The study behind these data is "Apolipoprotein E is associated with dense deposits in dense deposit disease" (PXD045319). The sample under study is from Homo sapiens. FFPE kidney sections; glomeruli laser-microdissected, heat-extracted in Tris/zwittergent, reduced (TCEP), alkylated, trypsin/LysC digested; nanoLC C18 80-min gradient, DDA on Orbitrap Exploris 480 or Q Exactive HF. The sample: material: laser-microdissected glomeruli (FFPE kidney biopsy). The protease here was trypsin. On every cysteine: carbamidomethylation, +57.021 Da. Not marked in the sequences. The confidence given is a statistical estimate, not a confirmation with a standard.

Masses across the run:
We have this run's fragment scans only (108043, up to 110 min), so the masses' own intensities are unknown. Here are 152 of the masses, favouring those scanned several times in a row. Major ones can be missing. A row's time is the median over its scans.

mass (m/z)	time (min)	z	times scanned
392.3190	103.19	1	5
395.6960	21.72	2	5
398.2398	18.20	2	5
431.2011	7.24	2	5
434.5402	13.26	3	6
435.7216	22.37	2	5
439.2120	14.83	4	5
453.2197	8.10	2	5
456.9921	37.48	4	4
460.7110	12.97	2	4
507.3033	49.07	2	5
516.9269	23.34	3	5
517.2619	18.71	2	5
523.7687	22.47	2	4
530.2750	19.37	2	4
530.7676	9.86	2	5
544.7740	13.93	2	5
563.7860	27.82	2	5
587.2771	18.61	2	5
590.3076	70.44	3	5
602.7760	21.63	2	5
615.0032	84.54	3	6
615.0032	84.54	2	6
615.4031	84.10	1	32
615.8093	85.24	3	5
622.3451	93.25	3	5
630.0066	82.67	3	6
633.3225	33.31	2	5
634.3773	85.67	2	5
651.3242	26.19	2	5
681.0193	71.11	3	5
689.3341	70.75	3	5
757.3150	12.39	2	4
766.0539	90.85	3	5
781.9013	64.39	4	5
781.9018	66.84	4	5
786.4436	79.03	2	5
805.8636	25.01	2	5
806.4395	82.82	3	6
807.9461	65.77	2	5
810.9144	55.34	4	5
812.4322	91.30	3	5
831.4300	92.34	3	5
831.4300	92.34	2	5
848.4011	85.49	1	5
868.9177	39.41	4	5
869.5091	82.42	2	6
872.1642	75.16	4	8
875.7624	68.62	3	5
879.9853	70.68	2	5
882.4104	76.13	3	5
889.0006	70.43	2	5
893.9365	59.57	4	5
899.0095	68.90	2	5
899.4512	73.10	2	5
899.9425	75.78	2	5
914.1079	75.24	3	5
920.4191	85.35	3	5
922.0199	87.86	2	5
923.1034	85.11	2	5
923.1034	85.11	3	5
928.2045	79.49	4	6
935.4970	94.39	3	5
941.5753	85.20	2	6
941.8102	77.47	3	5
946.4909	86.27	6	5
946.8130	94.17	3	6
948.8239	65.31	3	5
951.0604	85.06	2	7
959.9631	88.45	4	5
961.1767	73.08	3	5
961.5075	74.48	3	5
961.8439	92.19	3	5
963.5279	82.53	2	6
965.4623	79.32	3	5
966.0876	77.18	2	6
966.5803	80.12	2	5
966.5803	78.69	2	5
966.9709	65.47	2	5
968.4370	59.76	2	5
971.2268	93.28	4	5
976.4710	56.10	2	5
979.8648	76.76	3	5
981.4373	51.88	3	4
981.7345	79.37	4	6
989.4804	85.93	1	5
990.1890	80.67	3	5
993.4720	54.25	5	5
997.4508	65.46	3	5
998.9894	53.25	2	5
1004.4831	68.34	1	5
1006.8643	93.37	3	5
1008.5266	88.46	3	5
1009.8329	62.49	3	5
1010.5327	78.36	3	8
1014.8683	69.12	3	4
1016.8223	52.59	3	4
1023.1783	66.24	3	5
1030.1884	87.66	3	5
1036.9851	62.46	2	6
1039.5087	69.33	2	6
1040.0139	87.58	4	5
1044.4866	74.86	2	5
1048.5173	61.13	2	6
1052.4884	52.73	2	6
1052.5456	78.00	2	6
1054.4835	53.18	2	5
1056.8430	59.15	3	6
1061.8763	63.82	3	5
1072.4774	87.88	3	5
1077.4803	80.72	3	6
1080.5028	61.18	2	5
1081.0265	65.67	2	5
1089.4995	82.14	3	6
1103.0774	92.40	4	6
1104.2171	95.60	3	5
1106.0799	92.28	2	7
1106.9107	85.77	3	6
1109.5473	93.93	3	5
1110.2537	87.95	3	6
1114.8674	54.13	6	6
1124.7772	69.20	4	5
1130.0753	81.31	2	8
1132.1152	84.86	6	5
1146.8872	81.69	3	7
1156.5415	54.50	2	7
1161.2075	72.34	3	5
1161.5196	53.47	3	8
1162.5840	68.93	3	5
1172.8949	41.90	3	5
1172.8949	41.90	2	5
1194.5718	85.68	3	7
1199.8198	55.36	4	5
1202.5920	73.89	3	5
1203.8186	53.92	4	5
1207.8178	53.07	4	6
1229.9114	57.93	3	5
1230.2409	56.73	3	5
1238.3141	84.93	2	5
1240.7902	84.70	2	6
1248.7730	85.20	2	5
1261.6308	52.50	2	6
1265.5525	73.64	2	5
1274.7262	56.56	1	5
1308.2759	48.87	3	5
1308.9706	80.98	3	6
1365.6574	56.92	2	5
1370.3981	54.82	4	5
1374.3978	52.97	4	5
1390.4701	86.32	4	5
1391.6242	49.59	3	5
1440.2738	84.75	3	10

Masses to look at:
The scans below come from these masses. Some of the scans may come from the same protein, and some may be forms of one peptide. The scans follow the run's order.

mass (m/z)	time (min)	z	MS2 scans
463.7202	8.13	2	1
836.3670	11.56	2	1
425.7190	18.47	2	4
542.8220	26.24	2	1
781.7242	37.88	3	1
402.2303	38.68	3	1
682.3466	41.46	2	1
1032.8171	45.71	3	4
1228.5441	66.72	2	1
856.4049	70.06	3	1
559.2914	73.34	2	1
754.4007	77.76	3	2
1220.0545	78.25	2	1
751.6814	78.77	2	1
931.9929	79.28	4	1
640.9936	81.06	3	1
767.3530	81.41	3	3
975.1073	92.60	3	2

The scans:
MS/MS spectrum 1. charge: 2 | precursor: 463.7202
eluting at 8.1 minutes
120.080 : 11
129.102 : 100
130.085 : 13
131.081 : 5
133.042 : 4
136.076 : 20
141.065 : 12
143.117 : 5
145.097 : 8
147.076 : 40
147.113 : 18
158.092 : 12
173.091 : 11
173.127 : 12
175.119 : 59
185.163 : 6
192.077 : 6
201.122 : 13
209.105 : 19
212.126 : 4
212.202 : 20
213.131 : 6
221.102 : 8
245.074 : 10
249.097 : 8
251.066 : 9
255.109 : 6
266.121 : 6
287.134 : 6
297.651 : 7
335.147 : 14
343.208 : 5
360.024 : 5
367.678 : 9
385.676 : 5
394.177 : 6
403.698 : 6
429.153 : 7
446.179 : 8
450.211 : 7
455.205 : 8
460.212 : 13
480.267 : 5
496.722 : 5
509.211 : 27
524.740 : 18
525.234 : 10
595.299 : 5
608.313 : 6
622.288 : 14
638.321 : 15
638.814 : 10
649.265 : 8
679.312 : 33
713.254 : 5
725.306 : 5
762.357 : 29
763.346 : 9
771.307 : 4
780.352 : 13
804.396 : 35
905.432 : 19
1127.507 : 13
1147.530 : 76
Peak assignments:
147.08  y2 +AG
209.11  b2 +AH
266.12  b3 +G
394.18  b4 +Q
509.21  b5 +D
255.11  b5^2+
622.29  b6 +L
679.31  b7 +G
780.35  b8 +T
287.13  y4-18
762.36  b8-18
763.35  b8-17
455.21  prec-17^2+
Interpretation: AHGQDLGTAG
Confidence: high, 99%
Other possibilities: none close
Protein: Collagen alpha-1(IV) chain (COL4A1, P02462) (or a close relative)

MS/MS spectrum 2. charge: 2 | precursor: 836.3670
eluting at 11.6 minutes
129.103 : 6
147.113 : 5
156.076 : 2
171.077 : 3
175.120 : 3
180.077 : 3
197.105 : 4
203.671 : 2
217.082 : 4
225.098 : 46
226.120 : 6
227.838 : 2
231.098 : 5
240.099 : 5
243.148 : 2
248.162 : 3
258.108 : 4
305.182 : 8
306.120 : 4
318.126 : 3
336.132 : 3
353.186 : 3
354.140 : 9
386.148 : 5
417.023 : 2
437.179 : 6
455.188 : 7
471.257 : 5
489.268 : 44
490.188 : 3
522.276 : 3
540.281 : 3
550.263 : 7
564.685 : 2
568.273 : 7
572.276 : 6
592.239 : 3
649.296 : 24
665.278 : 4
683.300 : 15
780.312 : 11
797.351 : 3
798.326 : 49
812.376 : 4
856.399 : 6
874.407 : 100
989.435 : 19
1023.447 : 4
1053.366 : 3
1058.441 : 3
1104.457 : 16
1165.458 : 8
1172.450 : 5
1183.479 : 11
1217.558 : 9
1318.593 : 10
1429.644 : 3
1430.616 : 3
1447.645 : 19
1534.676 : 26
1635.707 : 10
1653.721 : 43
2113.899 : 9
Peak assignments:
147.11  y1 +K
248.16  y2 +T
305.18  y3 +G
489.27  y5 +PS
649.30  y6 +C
874.41  y8 +PQ
989.44  y9 +D
1104.46  y10 +D
1217.56  y11 +I
1318.59  y12 +T
1447.65  y13 +Q[Deamidated]
1534.68  y14 +S
225.10  b2 +HS
354.14  b3 +Q[Deamidated]
455.19  b4 +T
568.27  b5 +I
683.30  b6 +D
798.33  b7 +D
1023.45  b9 +PQ
1183.48  b10 +C
592.24  b10^2+
129.10  y1-18
471.26  y5-18
856.40  y8-18
1429.64  y13-18
1430.62  y13-17
336.13  b3-18
437.18  b4-18
550.26  b5-18
780.31  b7-18
1165.46  b10-18
197.11  a2
540.28  a5
217.08  internal SQ[Deamidated]
226.12  internal PQ
231.10  internal Q[Deamidated]T
386.15  internal PQC
Interpretation: HSQ[Deamidated]TIDDPQCPSGTK
Confidence: high, 99%
Other possibilities: none close
Protein: Collagen alpha-1(IV) chain (COL4A1, P02462)

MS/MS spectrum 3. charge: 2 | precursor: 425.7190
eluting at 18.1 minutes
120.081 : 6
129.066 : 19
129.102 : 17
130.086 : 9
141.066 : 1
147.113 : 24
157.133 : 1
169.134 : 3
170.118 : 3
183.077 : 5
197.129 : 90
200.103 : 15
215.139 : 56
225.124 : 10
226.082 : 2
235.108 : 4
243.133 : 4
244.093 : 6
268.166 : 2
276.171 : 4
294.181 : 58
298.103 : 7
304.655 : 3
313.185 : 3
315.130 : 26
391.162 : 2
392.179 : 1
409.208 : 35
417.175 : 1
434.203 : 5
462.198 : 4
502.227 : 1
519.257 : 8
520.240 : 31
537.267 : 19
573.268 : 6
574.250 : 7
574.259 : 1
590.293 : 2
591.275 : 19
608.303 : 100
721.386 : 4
Peak assignments:
147.11  y1 +K
294.18  y2 +F
409.21  y3 +D
537.27  y4 +Q
608.30  y5 +A
304.66  y5^2+
721.39  y6 +I
243.13  b2 +EI
129.10  y1-18
130.09  y1-17
276.17  y2-18
392.18  y3-17
519.26  y4-18
520.24  y4-17
590.29  y5-18
591.28  y5-17
225.12  b2-18
215.14  a2
200.10  internal AQ
244.09  internal QD
313.19  internal IAQ
315.13  internal AQD
391.16  internal QDF
462.20  internal AQDF
120.08  Imm-F
Interpretation: EIAQDFK
Confidence: high, 99%
Other possibilities: none close
Protein: Histone H3.3 (H3-3A, P84243) (or a close relative)

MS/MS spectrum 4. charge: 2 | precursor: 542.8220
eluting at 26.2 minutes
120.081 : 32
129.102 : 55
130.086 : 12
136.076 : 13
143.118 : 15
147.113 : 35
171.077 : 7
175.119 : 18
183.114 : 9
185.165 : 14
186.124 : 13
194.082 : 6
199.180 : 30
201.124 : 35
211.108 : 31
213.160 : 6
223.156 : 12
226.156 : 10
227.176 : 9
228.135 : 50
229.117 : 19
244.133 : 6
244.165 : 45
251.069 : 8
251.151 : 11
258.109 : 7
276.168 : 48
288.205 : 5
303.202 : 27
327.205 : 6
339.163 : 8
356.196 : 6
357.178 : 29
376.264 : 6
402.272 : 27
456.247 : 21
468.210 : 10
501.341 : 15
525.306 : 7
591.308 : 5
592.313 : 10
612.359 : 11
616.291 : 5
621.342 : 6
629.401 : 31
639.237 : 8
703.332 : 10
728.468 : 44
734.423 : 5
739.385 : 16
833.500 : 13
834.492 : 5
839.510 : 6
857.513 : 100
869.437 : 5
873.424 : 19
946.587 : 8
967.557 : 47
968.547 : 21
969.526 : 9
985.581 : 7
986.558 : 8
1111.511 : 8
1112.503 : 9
Peak assignments:
147.11  y1 +K
303.20  y3 +GV
402.27  y4 +V
501.34  y5 +V
629.40  y6 +Q
728.47  y7 +V
857.51  y8 +E
228.14  b2 +VQ
357.18  b3 +E
456.25  b4 +V
129.10  y1-18
130.09  y1-17
967.56  y9-18
968.55  y9-17
211.11  b2-17
201.12  internal EV-28
229.12  internal EV
258.11  internal QE
327.21  internal VQV
Interpretation: VQEVQVVGVK
Confidence: high, 99%
Other possibilities: none close
Protein: Medium-chain acyl-CoA ligase ACSF2, mitochondrial (ACSF2, Q96CM8)

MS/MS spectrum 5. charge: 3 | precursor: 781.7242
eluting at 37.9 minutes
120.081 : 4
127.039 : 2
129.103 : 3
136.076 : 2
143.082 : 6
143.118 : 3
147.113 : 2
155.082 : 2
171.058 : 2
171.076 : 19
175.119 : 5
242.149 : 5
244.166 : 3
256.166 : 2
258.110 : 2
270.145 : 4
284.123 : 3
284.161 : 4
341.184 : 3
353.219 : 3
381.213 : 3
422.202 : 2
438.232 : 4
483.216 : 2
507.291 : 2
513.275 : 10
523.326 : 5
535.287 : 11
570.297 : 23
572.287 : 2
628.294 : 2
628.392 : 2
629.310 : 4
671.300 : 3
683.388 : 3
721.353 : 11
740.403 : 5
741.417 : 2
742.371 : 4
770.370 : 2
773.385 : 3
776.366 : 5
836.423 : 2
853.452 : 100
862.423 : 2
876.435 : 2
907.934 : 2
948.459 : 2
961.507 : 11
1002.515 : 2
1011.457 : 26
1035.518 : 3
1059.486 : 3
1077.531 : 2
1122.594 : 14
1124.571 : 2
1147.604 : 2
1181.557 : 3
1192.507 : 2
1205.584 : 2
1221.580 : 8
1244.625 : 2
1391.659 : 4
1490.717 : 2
Peak assignments:
175.12  y1 +R
513.28  y5
570.30  y6 +G
683.39  y7 +I
740.40  y8 +G
853.45  y9 +P[Oxidation]
1122.59  y12 +P[Oxidation]GV
284.12  b3 +GEP
721.35  b8
1077.53  b12
1221.58  b14 +GS
1391.66  b16 +P[Oxidation]G
1490.72  b17 +V
836.42  y9-17
143.08  internal P[Oxidation]G-28
155.08  internal PG
171.08  internal P[Oxidation]G
258.11  internal P[Oxidation]GS
270.15  internal P[Oxidation]GV
284.16  internal P[Oxidation]GL
341.18  internal GLP[Oxidation]G
381.21  internal PP[Oxidation]GL
422.20  internal PGPP[Oxidation]G
438.23  internal P[Oxidation]GIGP
535.29  internal PGPP[Oxidation]GL
Interpretation: GEPGPP[Oxidation]GLP[Oxidation]GSVGSP[Oxidation]GVP[Oxidation]GIGPP[Oxidation]GAR
Confidence: very low, 30%
Other possibilities: GEP[Oxidation]GPPGLP[Oxidation]GSVGSP[Oxidation]GVP[Oxidation]GIGPP[Oxidation]GAR (very low, 5%)
Positional isomers that this scan does not fully resolve.
Protein: Collagen alpha-1(IV) chain (COL4A1, P02462), if the peptide is right

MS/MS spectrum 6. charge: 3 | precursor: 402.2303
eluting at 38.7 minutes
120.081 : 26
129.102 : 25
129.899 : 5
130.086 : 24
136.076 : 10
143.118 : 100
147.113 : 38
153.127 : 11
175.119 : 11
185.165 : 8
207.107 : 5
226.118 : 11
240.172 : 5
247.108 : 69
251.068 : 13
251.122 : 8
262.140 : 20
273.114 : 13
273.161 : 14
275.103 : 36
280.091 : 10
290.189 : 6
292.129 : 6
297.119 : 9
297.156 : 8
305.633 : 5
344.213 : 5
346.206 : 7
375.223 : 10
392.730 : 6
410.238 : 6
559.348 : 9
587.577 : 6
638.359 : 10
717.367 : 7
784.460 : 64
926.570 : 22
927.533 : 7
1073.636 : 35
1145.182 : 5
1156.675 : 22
Peak assignments:
147.11  y1 +K
262.14  y2 +D
375.22  y3 +L
559.35  y5 +AL
784.46  y7 +PQ
392.73  y7^2+
926.57  y8 +K[Methyl]
1073.64  y9 +F
717.37  b6
129.10  y1-18
130.09  y1-17
251.12  a2
297.16  internal PQA
410.24  internal PQAL
120.08  Imm-F
Interpretation: MFK[Methyl]PQALLDK
Confidence: fairly high, 90%
Other possibilities: none close
Protein: Fermitin family homolog 2 (FERMT2, Q96AC1)

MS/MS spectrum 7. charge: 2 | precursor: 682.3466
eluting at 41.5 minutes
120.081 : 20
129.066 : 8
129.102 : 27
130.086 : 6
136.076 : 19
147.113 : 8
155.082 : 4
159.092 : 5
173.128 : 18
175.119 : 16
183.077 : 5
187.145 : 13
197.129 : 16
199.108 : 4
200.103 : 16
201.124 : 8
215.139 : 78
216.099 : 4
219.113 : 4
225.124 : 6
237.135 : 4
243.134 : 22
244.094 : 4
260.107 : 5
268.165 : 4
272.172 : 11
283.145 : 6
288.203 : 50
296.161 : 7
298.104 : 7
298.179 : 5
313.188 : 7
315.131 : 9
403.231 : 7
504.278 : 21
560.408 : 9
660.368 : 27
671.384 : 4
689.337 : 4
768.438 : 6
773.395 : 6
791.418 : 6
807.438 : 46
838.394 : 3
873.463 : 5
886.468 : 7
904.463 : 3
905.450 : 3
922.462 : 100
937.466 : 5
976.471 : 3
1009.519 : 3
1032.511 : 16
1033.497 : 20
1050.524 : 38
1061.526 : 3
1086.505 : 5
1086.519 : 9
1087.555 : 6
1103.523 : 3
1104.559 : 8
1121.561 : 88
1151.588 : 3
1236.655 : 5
Against scan 3, this peptide measures about 513.26 Da heavier. The peaks in common include scan 3's b2. Shifted by that mass: scan 3's y1 to 660.37 (y5 here), y2 to 807.44 (y6 here), y3 to 922.46 (y7 here), y4 to 1050.52 (y8 here), y5 to 1121.56 (y9 here).
Peak assignments:
175.12  y1 +R
288.20  y2 +L
403.23  y3 +D
504.28  y4 +T
660.37  y5 +K[Formyl]
807.44  y6 +F
922.46  y7 +D
1050.52  y8 +Q
1121.56  y9 +A
243.13  b2 +EI
1032.51  y8-18
1033.50  y8-17
225.12  b2-18
296.16  b3-18
215.14  a2
200.10  internal AQ
216.10  internal QD-28
244.09  internal QD
313.19  internal IAQ
315.13  internal AQD
120.08  Imm-F
Interpretation: EIAQDFK[Formyl]TDLR
Confidence: fairly high, 90%
Other possibilities: none close
Protein: Histone H3.3 (H3-3A, P84243) (or a close relative)

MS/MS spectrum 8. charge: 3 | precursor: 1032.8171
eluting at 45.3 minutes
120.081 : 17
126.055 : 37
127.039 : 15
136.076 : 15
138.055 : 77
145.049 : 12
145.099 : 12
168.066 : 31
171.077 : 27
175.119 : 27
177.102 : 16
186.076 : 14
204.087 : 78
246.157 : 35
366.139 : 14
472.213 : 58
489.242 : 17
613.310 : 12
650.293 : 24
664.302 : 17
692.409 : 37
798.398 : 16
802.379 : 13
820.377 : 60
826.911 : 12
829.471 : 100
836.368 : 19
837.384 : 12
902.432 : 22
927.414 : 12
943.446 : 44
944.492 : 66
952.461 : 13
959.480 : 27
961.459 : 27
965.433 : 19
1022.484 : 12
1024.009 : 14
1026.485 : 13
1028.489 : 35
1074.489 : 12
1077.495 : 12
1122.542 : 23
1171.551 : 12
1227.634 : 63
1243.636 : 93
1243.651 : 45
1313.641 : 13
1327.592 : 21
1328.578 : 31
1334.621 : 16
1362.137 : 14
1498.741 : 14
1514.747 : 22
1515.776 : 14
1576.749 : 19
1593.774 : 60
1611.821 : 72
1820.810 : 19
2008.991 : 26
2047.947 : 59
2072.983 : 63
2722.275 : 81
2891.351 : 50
Peak assignments:
175.12  y1 +R
692.41  y6
829.47  y7 +H
944.49  y8 +D
1227.63  y11 +PSV
1498.74  y14 +P[Oxidation]GT
798.40  y15^2+ +P
826.91  y16^2+ +G
1171.55  y23^2+
2722.28  y27
472.21  b5
177.10  a2
120.08  Imm-F
Interpretation: GFP[Oxidation]GPP[Oxidation]GP[Oxidation]DGLP[Oxidation]GSM[Oxidation]GPP[Oxidation]GTPSVDHGFLVTR
Confidence: very low, 25%
Other possibilities: none close
Protein: Collagen alpha-1(IV) chain (COL4A1, P02462), if the peptide is right

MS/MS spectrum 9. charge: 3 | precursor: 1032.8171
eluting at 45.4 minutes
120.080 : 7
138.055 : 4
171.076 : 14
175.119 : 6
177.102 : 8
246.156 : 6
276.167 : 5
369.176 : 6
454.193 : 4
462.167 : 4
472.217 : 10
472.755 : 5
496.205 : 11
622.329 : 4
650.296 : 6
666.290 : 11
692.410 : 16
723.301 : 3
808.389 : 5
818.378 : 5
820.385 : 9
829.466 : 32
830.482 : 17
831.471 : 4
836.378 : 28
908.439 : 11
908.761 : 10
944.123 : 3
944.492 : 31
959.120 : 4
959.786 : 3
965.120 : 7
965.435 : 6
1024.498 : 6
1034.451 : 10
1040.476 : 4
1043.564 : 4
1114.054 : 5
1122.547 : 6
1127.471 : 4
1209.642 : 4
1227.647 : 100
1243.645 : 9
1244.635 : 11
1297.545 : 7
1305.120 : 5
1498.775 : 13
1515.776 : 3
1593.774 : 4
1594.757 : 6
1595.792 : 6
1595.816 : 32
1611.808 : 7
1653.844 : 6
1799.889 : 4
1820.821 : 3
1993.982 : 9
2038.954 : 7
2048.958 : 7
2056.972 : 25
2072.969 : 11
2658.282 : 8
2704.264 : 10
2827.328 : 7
Peak assignments:
175.12  y1 +R
276.17  y2 +T
692.41  y6
829.47  y7 +H
944.49  y8 +D
472.76  y8^2+
1043.56  y9 +V
1227.65  y11 +PS
1498.78  y14 +P[Oxidation]GT
1595.82  y15 +P
1799.89  y17 +M[Oxidation]G
2056.97  y20 +P[Oxidation]GS
1114.05  y22^2+ +GL
1305.12  y26^2+
1040.48  b11
1209.64  y11-18
2038.95  y20-18
2658.28  y27-64
2704.26  y27-18
177.10  a2
171.08  internal P[Oxidation]G
369.18  internal PP[Oxidation]GT
454.19  internal P[Oxidation]GP[Oxidation]P[Oxidation]G
462.17  internal P[Oxidation]GSM[Oxidation]G
496.21  internal P[Oxidation]P[Oxidation]GPD
120.08  Imm-F
Interpretation: GFP[Oxidation]GP[Oxidation]P[Oxidation]GPDGLP[Oxidation]GSM[Oxidation]GPP[Oxidation]GTPSVDHGFLVTR
Confidence: very low, 35%
Other possibilities: none close
Protein: Collagen alpha-1(IV) chain (COL4A1, P02462), if the peptide is right

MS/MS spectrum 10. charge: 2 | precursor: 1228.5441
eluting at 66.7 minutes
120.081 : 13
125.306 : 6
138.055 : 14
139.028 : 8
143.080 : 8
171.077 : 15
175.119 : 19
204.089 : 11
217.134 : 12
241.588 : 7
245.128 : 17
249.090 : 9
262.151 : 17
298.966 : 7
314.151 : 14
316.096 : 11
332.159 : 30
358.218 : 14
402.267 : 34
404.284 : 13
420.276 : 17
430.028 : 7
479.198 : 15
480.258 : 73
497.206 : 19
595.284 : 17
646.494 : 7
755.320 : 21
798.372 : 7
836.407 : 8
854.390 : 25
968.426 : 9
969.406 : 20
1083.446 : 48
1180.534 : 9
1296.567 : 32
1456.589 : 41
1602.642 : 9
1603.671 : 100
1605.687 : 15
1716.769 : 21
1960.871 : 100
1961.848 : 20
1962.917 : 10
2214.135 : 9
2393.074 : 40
Peak assignments:
175.12  y1 +R
262.15  y2 +S
480.26  y4 +FA
968.43  y8
497.21  b4
245.13  y2-17
332.16  b3-18
479.20  b4-18
836.41  b7-18
120.08  Imm-F
Interpretation: FTTM[Oxidation]PFLFCNVNDVCNFASR
Confidence: low, 50%
Other possibilities: FSTM[Oxidation]PFLFCNINNVCN[Deamidated]FASR (very low, 30%); FSTMP[Oxidation]FLFCNINNVCN[Deamidated]FASR (very low, 5%)
Protein: Collagen alpha-3(IV) chain (COL4A3, Q01955), if the peptide is right

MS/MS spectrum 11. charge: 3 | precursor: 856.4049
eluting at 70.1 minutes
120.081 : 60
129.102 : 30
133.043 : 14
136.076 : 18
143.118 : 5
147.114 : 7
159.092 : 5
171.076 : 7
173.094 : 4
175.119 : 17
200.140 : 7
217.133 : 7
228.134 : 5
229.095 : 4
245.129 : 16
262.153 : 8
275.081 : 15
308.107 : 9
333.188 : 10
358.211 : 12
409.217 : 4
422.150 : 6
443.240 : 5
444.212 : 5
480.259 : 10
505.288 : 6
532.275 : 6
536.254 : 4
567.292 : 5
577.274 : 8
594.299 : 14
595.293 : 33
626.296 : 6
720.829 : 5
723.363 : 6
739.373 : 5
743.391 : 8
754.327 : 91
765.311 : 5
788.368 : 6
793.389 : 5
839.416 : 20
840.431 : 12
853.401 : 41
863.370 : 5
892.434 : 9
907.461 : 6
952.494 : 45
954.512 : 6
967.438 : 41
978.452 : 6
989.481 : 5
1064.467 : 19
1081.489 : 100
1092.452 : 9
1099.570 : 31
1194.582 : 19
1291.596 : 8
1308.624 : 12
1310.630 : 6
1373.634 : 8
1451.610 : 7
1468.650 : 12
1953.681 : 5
Peak assignments:
175.12  y1 +R
262.15  y2 +S
333.19  y3 +A
480.26  y4 +F
594.30  y5 +N
754.33  y6 +C
853.40  y7 +V
967.44  y8 +N
1081.49  y9 +N
1194.58  y10 +I
1308.62  y11 +N
1468.65  y12 +C
595.29  b5
839.42  b7 +PF
952.49  b8 +L
1099.57  b9 +F
1373.63  b11 +CN
245.13  y2-17
1064.47  y9-17
1291.60  y11-17
1451.61  y12-17
577.27  b5-18
978.45  b16-18^2+
200.14  internal NI-28
228.13  internal NI
229.10  internal NN
275.08  internal CN
308.11  internal FC
358.21  internal PFL
422.15  internal FCN
120.08  Imm-F
133.04  Imm-C(cam)
Interpretation: KFSTMPFLFCNINNVCNFASR
Confidence: high, 99%
Other possibilities: none close
Protein: Collagen alpha-1(IV) chain (COL4A1, P02462)

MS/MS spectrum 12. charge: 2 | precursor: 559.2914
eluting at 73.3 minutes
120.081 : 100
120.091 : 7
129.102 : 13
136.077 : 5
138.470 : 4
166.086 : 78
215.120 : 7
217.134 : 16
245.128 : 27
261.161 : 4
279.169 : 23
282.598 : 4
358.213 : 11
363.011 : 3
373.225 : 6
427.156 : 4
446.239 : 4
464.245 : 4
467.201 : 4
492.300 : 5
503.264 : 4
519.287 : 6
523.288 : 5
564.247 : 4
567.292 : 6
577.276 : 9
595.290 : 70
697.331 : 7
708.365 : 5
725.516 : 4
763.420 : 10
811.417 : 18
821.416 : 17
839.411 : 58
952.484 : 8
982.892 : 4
Compared with scan 11, this peptide measures about 1449.62 Da lighter. The peaks in common include scan 11's b5, b7 and b8.
Peak assignments:
166.09  y1 +F
279.17  y2 +L
523.29  y4 +PF
464.25  b4
595.29  b5 +M
839.41  b7 +PF
952.48  b8 +L
261.16  y2-18
446.24  b4-18
577.28  b5-18
567.29  a5
811.42  a7
217.13  internal PF-28
245.13  internal PF
358.21  internal PFL
120.08  Imm-F
Interpretation: KFSTMPFLF
Confidence: high, 98%
Other possibilities: none close
Protein: Collagen alpha-1(IV) chain (COL4A1, P02462)

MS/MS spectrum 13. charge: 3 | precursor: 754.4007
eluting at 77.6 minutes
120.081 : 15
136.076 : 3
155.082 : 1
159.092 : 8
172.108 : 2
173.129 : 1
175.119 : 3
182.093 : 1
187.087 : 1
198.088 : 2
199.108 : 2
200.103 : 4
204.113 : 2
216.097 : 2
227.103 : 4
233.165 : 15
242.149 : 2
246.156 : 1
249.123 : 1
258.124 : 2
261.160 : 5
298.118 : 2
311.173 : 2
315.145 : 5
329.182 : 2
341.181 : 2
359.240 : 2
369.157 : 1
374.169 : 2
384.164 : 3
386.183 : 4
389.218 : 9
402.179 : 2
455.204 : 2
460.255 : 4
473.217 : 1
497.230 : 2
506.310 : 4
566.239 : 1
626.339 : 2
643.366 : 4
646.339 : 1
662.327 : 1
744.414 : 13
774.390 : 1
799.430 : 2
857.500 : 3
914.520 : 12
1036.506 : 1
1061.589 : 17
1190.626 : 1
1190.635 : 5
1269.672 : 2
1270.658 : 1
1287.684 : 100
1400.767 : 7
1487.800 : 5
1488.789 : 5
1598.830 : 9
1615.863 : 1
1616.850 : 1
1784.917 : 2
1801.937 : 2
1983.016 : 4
Peak assignments:
175.12  y1 +R
246.16  y2 +A
359.24  y3 +I
506.31  y4 +F
643.37  y5 +H
744.41  y6 +T
857.50  y7 +I
914.52  y8 +G
1061.59  y9 +F
1190.64  y10 +E
1287.68  y11 +P
1400.77  y12 +L
1487.80  y13 +S
1615.86  y14 +Q
1801.94  y15 +W
261.16  b2 +FI
389.22  b3 +Q
460.26  b4 +A
646.34  b5 +W
774.39  b6 +Q
626.34  y5-17
1269.67  y11-18
1270.66  y11-17
1598.83  y14-17
799.43  y14-18^2+
1784.92  y15-17
1983.02  y17-18
233.17  a2
172.11  internal QA-28
198.09  internal QS-18
199.11  internal PE-28
200.10  internal QA
216.10  internal QS
227.10  internal PE
242.15  internal IQ
258.12  internal AW
311.17  internal QSL-18
315.15  internal WQ
329.18  internal QSL
374.17  internal PEF
384.16  internal WQS-18
386.18  internal QAW
402.18  internal WQS
473.22  internal AWQS
120.08  Imm-F
159.09  Imm-W
Interpretation: FIQAWQSLPEFGITHFIAR
Confidence: high, 99%
Other possibilities: none close
Protein: Fermitin family homolog 2 (FERMT2, Q96AC1)

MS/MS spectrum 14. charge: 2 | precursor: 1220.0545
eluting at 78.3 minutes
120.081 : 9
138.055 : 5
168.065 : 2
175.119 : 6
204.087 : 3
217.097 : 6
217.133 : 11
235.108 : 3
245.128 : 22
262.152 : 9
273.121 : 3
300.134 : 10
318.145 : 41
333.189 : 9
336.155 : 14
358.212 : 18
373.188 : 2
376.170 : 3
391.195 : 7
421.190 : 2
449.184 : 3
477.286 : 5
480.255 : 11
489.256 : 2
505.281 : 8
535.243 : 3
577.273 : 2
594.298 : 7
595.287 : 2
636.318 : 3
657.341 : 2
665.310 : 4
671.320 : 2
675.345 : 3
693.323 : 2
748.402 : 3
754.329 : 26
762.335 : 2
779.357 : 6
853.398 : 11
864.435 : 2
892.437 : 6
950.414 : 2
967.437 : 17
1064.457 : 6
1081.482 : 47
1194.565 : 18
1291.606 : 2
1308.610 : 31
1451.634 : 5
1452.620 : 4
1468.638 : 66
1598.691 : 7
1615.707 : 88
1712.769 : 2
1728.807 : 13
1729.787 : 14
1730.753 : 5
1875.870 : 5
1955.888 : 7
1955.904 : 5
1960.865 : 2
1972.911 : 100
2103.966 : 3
Against scan 11, this peptide measures about 128.10 Da lighter. The peaks in common include that scan's y5, y6, y7, y8, y9, y10, y11 and y12.
Peak assignments:
175.12  y1 +R
262.15  y2 +S
333.19  y3 +A
480.26  y4 +F
594.30  y5 +N
754.33  y6 +C
853.40  y7 +V
967.44  y8 +N
1081.48  y9 +N
1194.57  y10 +I
1308.61  y11 +N
1468.64  y12 +C
1615.71  y13 +F
1728.81  y14 +L
1875.87  y15 +F
1972.91  y16 +P
2103.97  y17 +M
235.11  b2 +FS
336.16  b3 +T
577.27  y5-17
950.41  y8-17
1064.46  y9-17
1598.69  y13-17
1955.89  y16-17
217.10  b2-18
318.15  b3-18
449.18  b4-18
217.13  internal PF-28
245.13  internal PF
358.21  internal PFL
376.17  internal MPF
421.19  internal LFC
489.26  internal MPFL
505.28  internal PFLF
665.31  internal PFLFC
779.36  internal PFLFCN
120.08  Imm-F
Interpretation: FSTMPFLFCNINNVCNFASR
Confidence: high, 99%
Other possibilities: none close
Protein: Collagen alpha-1(IV) chain (COL4A1, P02462)

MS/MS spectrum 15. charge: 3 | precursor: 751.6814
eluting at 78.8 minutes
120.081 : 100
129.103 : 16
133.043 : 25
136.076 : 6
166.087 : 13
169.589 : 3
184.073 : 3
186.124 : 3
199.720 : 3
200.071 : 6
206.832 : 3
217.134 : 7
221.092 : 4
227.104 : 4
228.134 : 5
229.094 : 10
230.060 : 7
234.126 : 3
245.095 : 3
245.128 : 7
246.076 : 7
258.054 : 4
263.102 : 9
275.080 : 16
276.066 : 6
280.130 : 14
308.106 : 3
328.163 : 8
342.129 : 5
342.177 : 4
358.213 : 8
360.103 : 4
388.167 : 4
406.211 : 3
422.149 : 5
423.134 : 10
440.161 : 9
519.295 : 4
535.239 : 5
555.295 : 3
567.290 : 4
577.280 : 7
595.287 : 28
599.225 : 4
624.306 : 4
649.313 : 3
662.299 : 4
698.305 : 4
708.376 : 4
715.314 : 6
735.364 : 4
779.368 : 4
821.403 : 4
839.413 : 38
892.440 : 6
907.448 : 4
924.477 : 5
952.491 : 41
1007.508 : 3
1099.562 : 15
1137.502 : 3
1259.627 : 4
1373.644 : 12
Against scan 11, the neutral mass is about 314.17 Da lighter. The peaks in common include that scan's b5, b7, b8, b9 and b11. Shifted by that mass: that scan's y4 to 166.09 (y1 here), y5 to 280.13 (y2 here), y6 to 440.16 (y3 here).
Peak assignments:
166.09  y1 +F
280.13  y2 +N
440.16  y3 +C
595.29  b5
839.41  b7 +PF
952.49  b8 +L
1099.56  b9 +F
1373.64  b11 +CN
907.45  b15^2+
263.10  y2-17
422.15  y3-18
423.13  y3-17
577.28  b5-18
821.40  b7-18
735.36  b12-17^2+
217.13  internal PF-28
228.13  internal NI
229.09  internal NN
245.13  internal PF
275.08  internal CN
308.11  internal FC
328.16  internal NNV
342.18  internal NIN
358.21  internal PFL
388.17  internal CNI
120.08  Imm-F
133.04  Imm-C(cam)
Interpretation: KFSTMPFLFCNINNVCNF
Confidence: fairly high, 90%
Other possibilities: none close
Protein: Collagen alpha-1(IV) chain (COL4A1, P02462)

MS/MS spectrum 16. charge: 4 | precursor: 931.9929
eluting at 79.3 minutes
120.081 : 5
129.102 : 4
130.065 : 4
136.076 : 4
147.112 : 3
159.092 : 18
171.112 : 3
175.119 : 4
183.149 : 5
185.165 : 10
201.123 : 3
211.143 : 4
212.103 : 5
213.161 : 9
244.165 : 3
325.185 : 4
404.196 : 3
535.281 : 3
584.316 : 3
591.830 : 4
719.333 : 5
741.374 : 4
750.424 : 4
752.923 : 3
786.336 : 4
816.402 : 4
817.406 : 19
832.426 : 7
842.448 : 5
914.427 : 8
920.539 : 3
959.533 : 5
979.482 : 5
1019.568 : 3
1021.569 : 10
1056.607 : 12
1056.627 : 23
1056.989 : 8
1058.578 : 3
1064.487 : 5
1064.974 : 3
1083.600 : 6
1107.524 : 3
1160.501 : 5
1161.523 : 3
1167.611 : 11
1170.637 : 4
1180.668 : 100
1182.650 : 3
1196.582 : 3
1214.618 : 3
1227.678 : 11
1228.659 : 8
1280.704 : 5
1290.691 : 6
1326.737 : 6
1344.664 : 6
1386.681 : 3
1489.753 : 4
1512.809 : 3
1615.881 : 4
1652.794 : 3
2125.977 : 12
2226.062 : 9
Peak assignments:
147.11  y1 +K
535.28  y4 +TWT
1056.61  y9
1170.64  y10 +N
1227.68  y11 +G
1326.74  y12 +V
1512.81  y13 +W
213.16  b2 +IV
1167.61  b11
584.32  b11^2+
1280.70  b12 +I
129.10  y1-18
1214.62  y22-17^2+
185.17  a2
159.09  Imm-W
Interpretation: IVVDPKPTTTDIGSDVTLTCVWVGNPPLTLTWTK
Confidence: fairly high, 90%
Other possibilities: none close
Protein: Kin of IRRE-like protein 1 (KIRREL1, Q96J84)
Looks chimeric with: AIHYALNCCGLAGGVEQFISDICPK, charge 3, m/z 931.78; its peaks: y2 244.17, y3 404.20, y6 719.33, y7 832.43, y8 979.48, b10 1160.50

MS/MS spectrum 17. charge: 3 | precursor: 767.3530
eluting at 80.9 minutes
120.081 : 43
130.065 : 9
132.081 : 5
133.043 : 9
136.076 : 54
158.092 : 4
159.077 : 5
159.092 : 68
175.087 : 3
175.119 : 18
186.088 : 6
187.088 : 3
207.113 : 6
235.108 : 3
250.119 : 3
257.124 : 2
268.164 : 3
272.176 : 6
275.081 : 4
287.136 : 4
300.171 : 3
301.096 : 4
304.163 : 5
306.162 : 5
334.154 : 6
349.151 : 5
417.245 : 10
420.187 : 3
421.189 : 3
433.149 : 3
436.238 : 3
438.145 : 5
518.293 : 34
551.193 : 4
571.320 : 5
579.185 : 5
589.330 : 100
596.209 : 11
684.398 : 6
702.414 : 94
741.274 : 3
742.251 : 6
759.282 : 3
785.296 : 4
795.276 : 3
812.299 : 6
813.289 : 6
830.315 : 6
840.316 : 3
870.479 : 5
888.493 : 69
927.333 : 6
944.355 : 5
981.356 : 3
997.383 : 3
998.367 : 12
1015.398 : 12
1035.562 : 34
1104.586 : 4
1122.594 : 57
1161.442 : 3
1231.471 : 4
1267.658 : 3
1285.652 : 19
Peak assignments:
175.12  y1 +R
304.16  y2 +E
417.25  y3 +I
518.29  y4 +T
589.33  y5 +A
702.41  y6 +L
888.49  y7 +W
1035.56  y8 +F
1122.59  y9 +S
1285.65  y10 +Y
159.08  b2 +GT
433.15  b4 +CN
596.21  b5 +Y
759.28  b6 +Y
830.32  b7 +A
944.36  b8 +N
1015.40  b9 +A
158.09  y1-17
287.14  y2-17
571.32  y5-18
684.40  y6-18
870.48  y7-18
436.24  y7-17^2+
1104.59  y9-18
1267.66  y10-18
301.10  b3-18
579.19  b5-17
741.27  b6-18
742.25  b6-17
812.30  b7-18
813.29  b7-17
927.33  b8-17
997.38  b9-18
998.37  b9-17
186.09  internal AN
207.11  internal YA-28
235.11  internal YA
257.12  internal ANA
272.18  internal WL-28
275.08  internal CN
300.17  internal WL
306.16  internal FW-28
334.15  internal FW
349.15  internal YAN
420.19  internal YANA
421.19  internal SFW
438.15  internal CNY
120.08  Imm-F
133.04  Imm-C(cam)
136.08  Imm-Y
159.09  Imm-W
Interpretation: GTCNYYANAYSFWLATIER
Confidence: high, 99%
Other possibilities: none close
Protein: Collagen alpha-1(IV) chain (COL4A1, P02462)

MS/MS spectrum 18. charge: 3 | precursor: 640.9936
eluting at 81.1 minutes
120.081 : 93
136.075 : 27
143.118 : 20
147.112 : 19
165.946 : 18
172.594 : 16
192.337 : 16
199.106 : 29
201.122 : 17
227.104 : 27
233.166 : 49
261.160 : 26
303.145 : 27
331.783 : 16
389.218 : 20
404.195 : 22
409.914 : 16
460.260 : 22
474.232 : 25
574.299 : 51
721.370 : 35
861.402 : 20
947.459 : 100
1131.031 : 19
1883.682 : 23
Relative to scan 13, this peptide measures about 340.22 Da lighter. The peaks in common include scan 13's b2, b3 and b4. Moved by the same mass: that scan's y5 to 303.15 (y2 here), y6 to 404.20 (y3 here), y8 to 574.30 (y5 here), y9 to 721.37 (y6 here), y11 to 947.46 (y8 here).
Peak assignments:
303.15  y2 +HF
404.20  y3 +T
574.30  y5 +GI
721.37  y6 +F
947.46  y8 +PE
474.23  y8^2+
261.16  b2 +FI
389.22  b3 +Q
460.26  b4 +A
233.17  a2
199.11  internal PE-28
201.12  internal SL
227.10  internal PE
120.08  Imm-F
Interpretation: FIQAWQSLPEFGITHF
Confidence: high, 99%
Other possibilities: none close
Protein: Fermitin family homolog 2 (FERMT2, Q96AC1)

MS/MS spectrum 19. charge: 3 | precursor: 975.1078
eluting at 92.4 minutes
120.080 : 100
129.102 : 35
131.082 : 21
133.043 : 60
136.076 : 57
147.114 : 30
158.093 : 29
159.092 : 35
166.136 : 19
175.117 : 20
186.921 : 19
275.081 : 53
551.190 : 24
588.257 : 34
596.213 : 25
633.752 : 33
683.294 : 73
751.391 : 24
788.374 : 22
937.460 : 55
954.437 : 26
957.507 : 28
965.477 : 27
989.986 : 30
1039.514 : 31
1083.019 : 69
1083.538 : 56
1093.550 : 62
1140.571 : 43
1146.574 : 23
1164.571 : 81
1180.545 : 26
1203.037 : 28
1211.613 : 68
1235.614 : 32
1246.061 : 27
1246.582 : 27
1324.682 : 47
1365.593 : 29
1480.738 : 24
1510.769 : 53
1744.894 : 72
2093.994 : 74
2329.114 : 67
Peak assignments:
147.11  y1 +K
1039.51  y8
1140.57  y9 +T
1211.61  y10 +A
1324.68  y11 +L
1510.77  y12 +W
1744.89  y14 +SF
989.99  y16^2+ +AY
2093.99  y17 +N[Deamidated]
1083.02  y18^2+ +A
1164.57  y19^2+ +Y
596.21  b5
129.10  y1-18
131.08  a2
275.08  internal CN
120.08  Imm-F
133.04  Imm-C(cam)
136.08  Imm-Y
159.09  Imm-W
Interpretation: GTCNYYAN[Deamidated]AYSFWLATIERSEMFK
Confidence: fairly high, 90%
Other possibilities: none close
Protein: Collagen alpha-1(IV) chain (COL4A1, P02462)

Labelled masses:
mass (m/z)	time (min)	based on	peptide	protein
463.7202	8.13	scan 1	AHGQDLGTAG	COL4A1 (or a close relative)
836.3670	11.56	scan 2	HSQ[Deamidated]TIDDPQCPSGTK	COL4A1
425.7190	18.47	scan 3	EIAQDFK	H3-3A (or a close relative)
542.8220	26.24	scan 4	VQEVQVVGVK	ACSF2
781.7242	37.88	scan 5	GEPGPP[Oxidation]GLP[Oxidation]GSVGSP[Oxidation]GVP[Oxidation]GIGPP[Oxidation]GAR (only a guess)	COL4A1, if the peptide is right
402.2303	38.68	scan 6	MFK[Methyl]PQALLDK	FERMT2
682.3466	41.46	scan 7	EIAQDFK[Formyl]TDLR	H3-3A (or a close relative)
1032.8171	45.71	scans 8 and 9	GFP[Oxidation]GP[Oxidation]P[Oxidation]GPDGLP[Oxidation]GSM[Oxidation]GPP[Oxidation]GTPSVDHGFLVTR (only a guess)	COL4A1, if the peptide is right
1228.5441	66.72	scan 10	FTTM[Oxidation]PFLFCNVNDVCNFASR (uncertain)	COL4A3, if the peptide is right
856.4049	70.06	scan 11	KFSTMPFLFCNINNVCNFASR	COL4A1
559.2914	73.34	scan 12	KFSTMPFLF	COL4A1
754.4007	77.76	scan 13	FIQAWQSLPEFGITHFIAR	FERMT2
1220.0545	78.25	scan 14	FSTMPFLFCNINNVCNFASR	COL4A1
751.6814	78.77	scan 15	KFSTMPFLFCNINNVCNF	COL4A1
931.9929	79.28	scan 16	IVVDPKPTTTDIGSDVTLTCVWVGNPPLTLTWTK	KIRREL1
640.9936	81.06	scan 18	FIQAWQSLPEFGITHF	FERMT2
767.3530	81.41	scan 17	GTCNYYANAYSFWLATIER	COL4A1
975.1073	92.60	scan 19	GTCNYYAN[Deamidated]AYSFWLATIERSEMFK	COL4A1

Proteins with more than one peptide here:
- Scans 1, 2, 11, 12, 14, 15, 17 and 19: 8 peptides of Collagen alpha-1(IV) chain (COL4A1, P02462). These scans cover residues 1451-1465, 1482-1491, 1496-1516 and 1620-1643 of its 1669 residues. 1 of the peptides could also come from a close relative. Scans 5, 8 and 9 may belong here too.
- Scans 3 and 7: 2 peptides of Histone H3.3 (H3-3A, P84243). These scans cover residues 74-84 of its 136 residues. Each could also come from a close relative.
- Scans 6, 13 and 18: 3 peptides of Fermitin family homolog 2 (FERMT2, Q96AC1). These scans cover residues 236-245 and 558-576 of its 680 residues.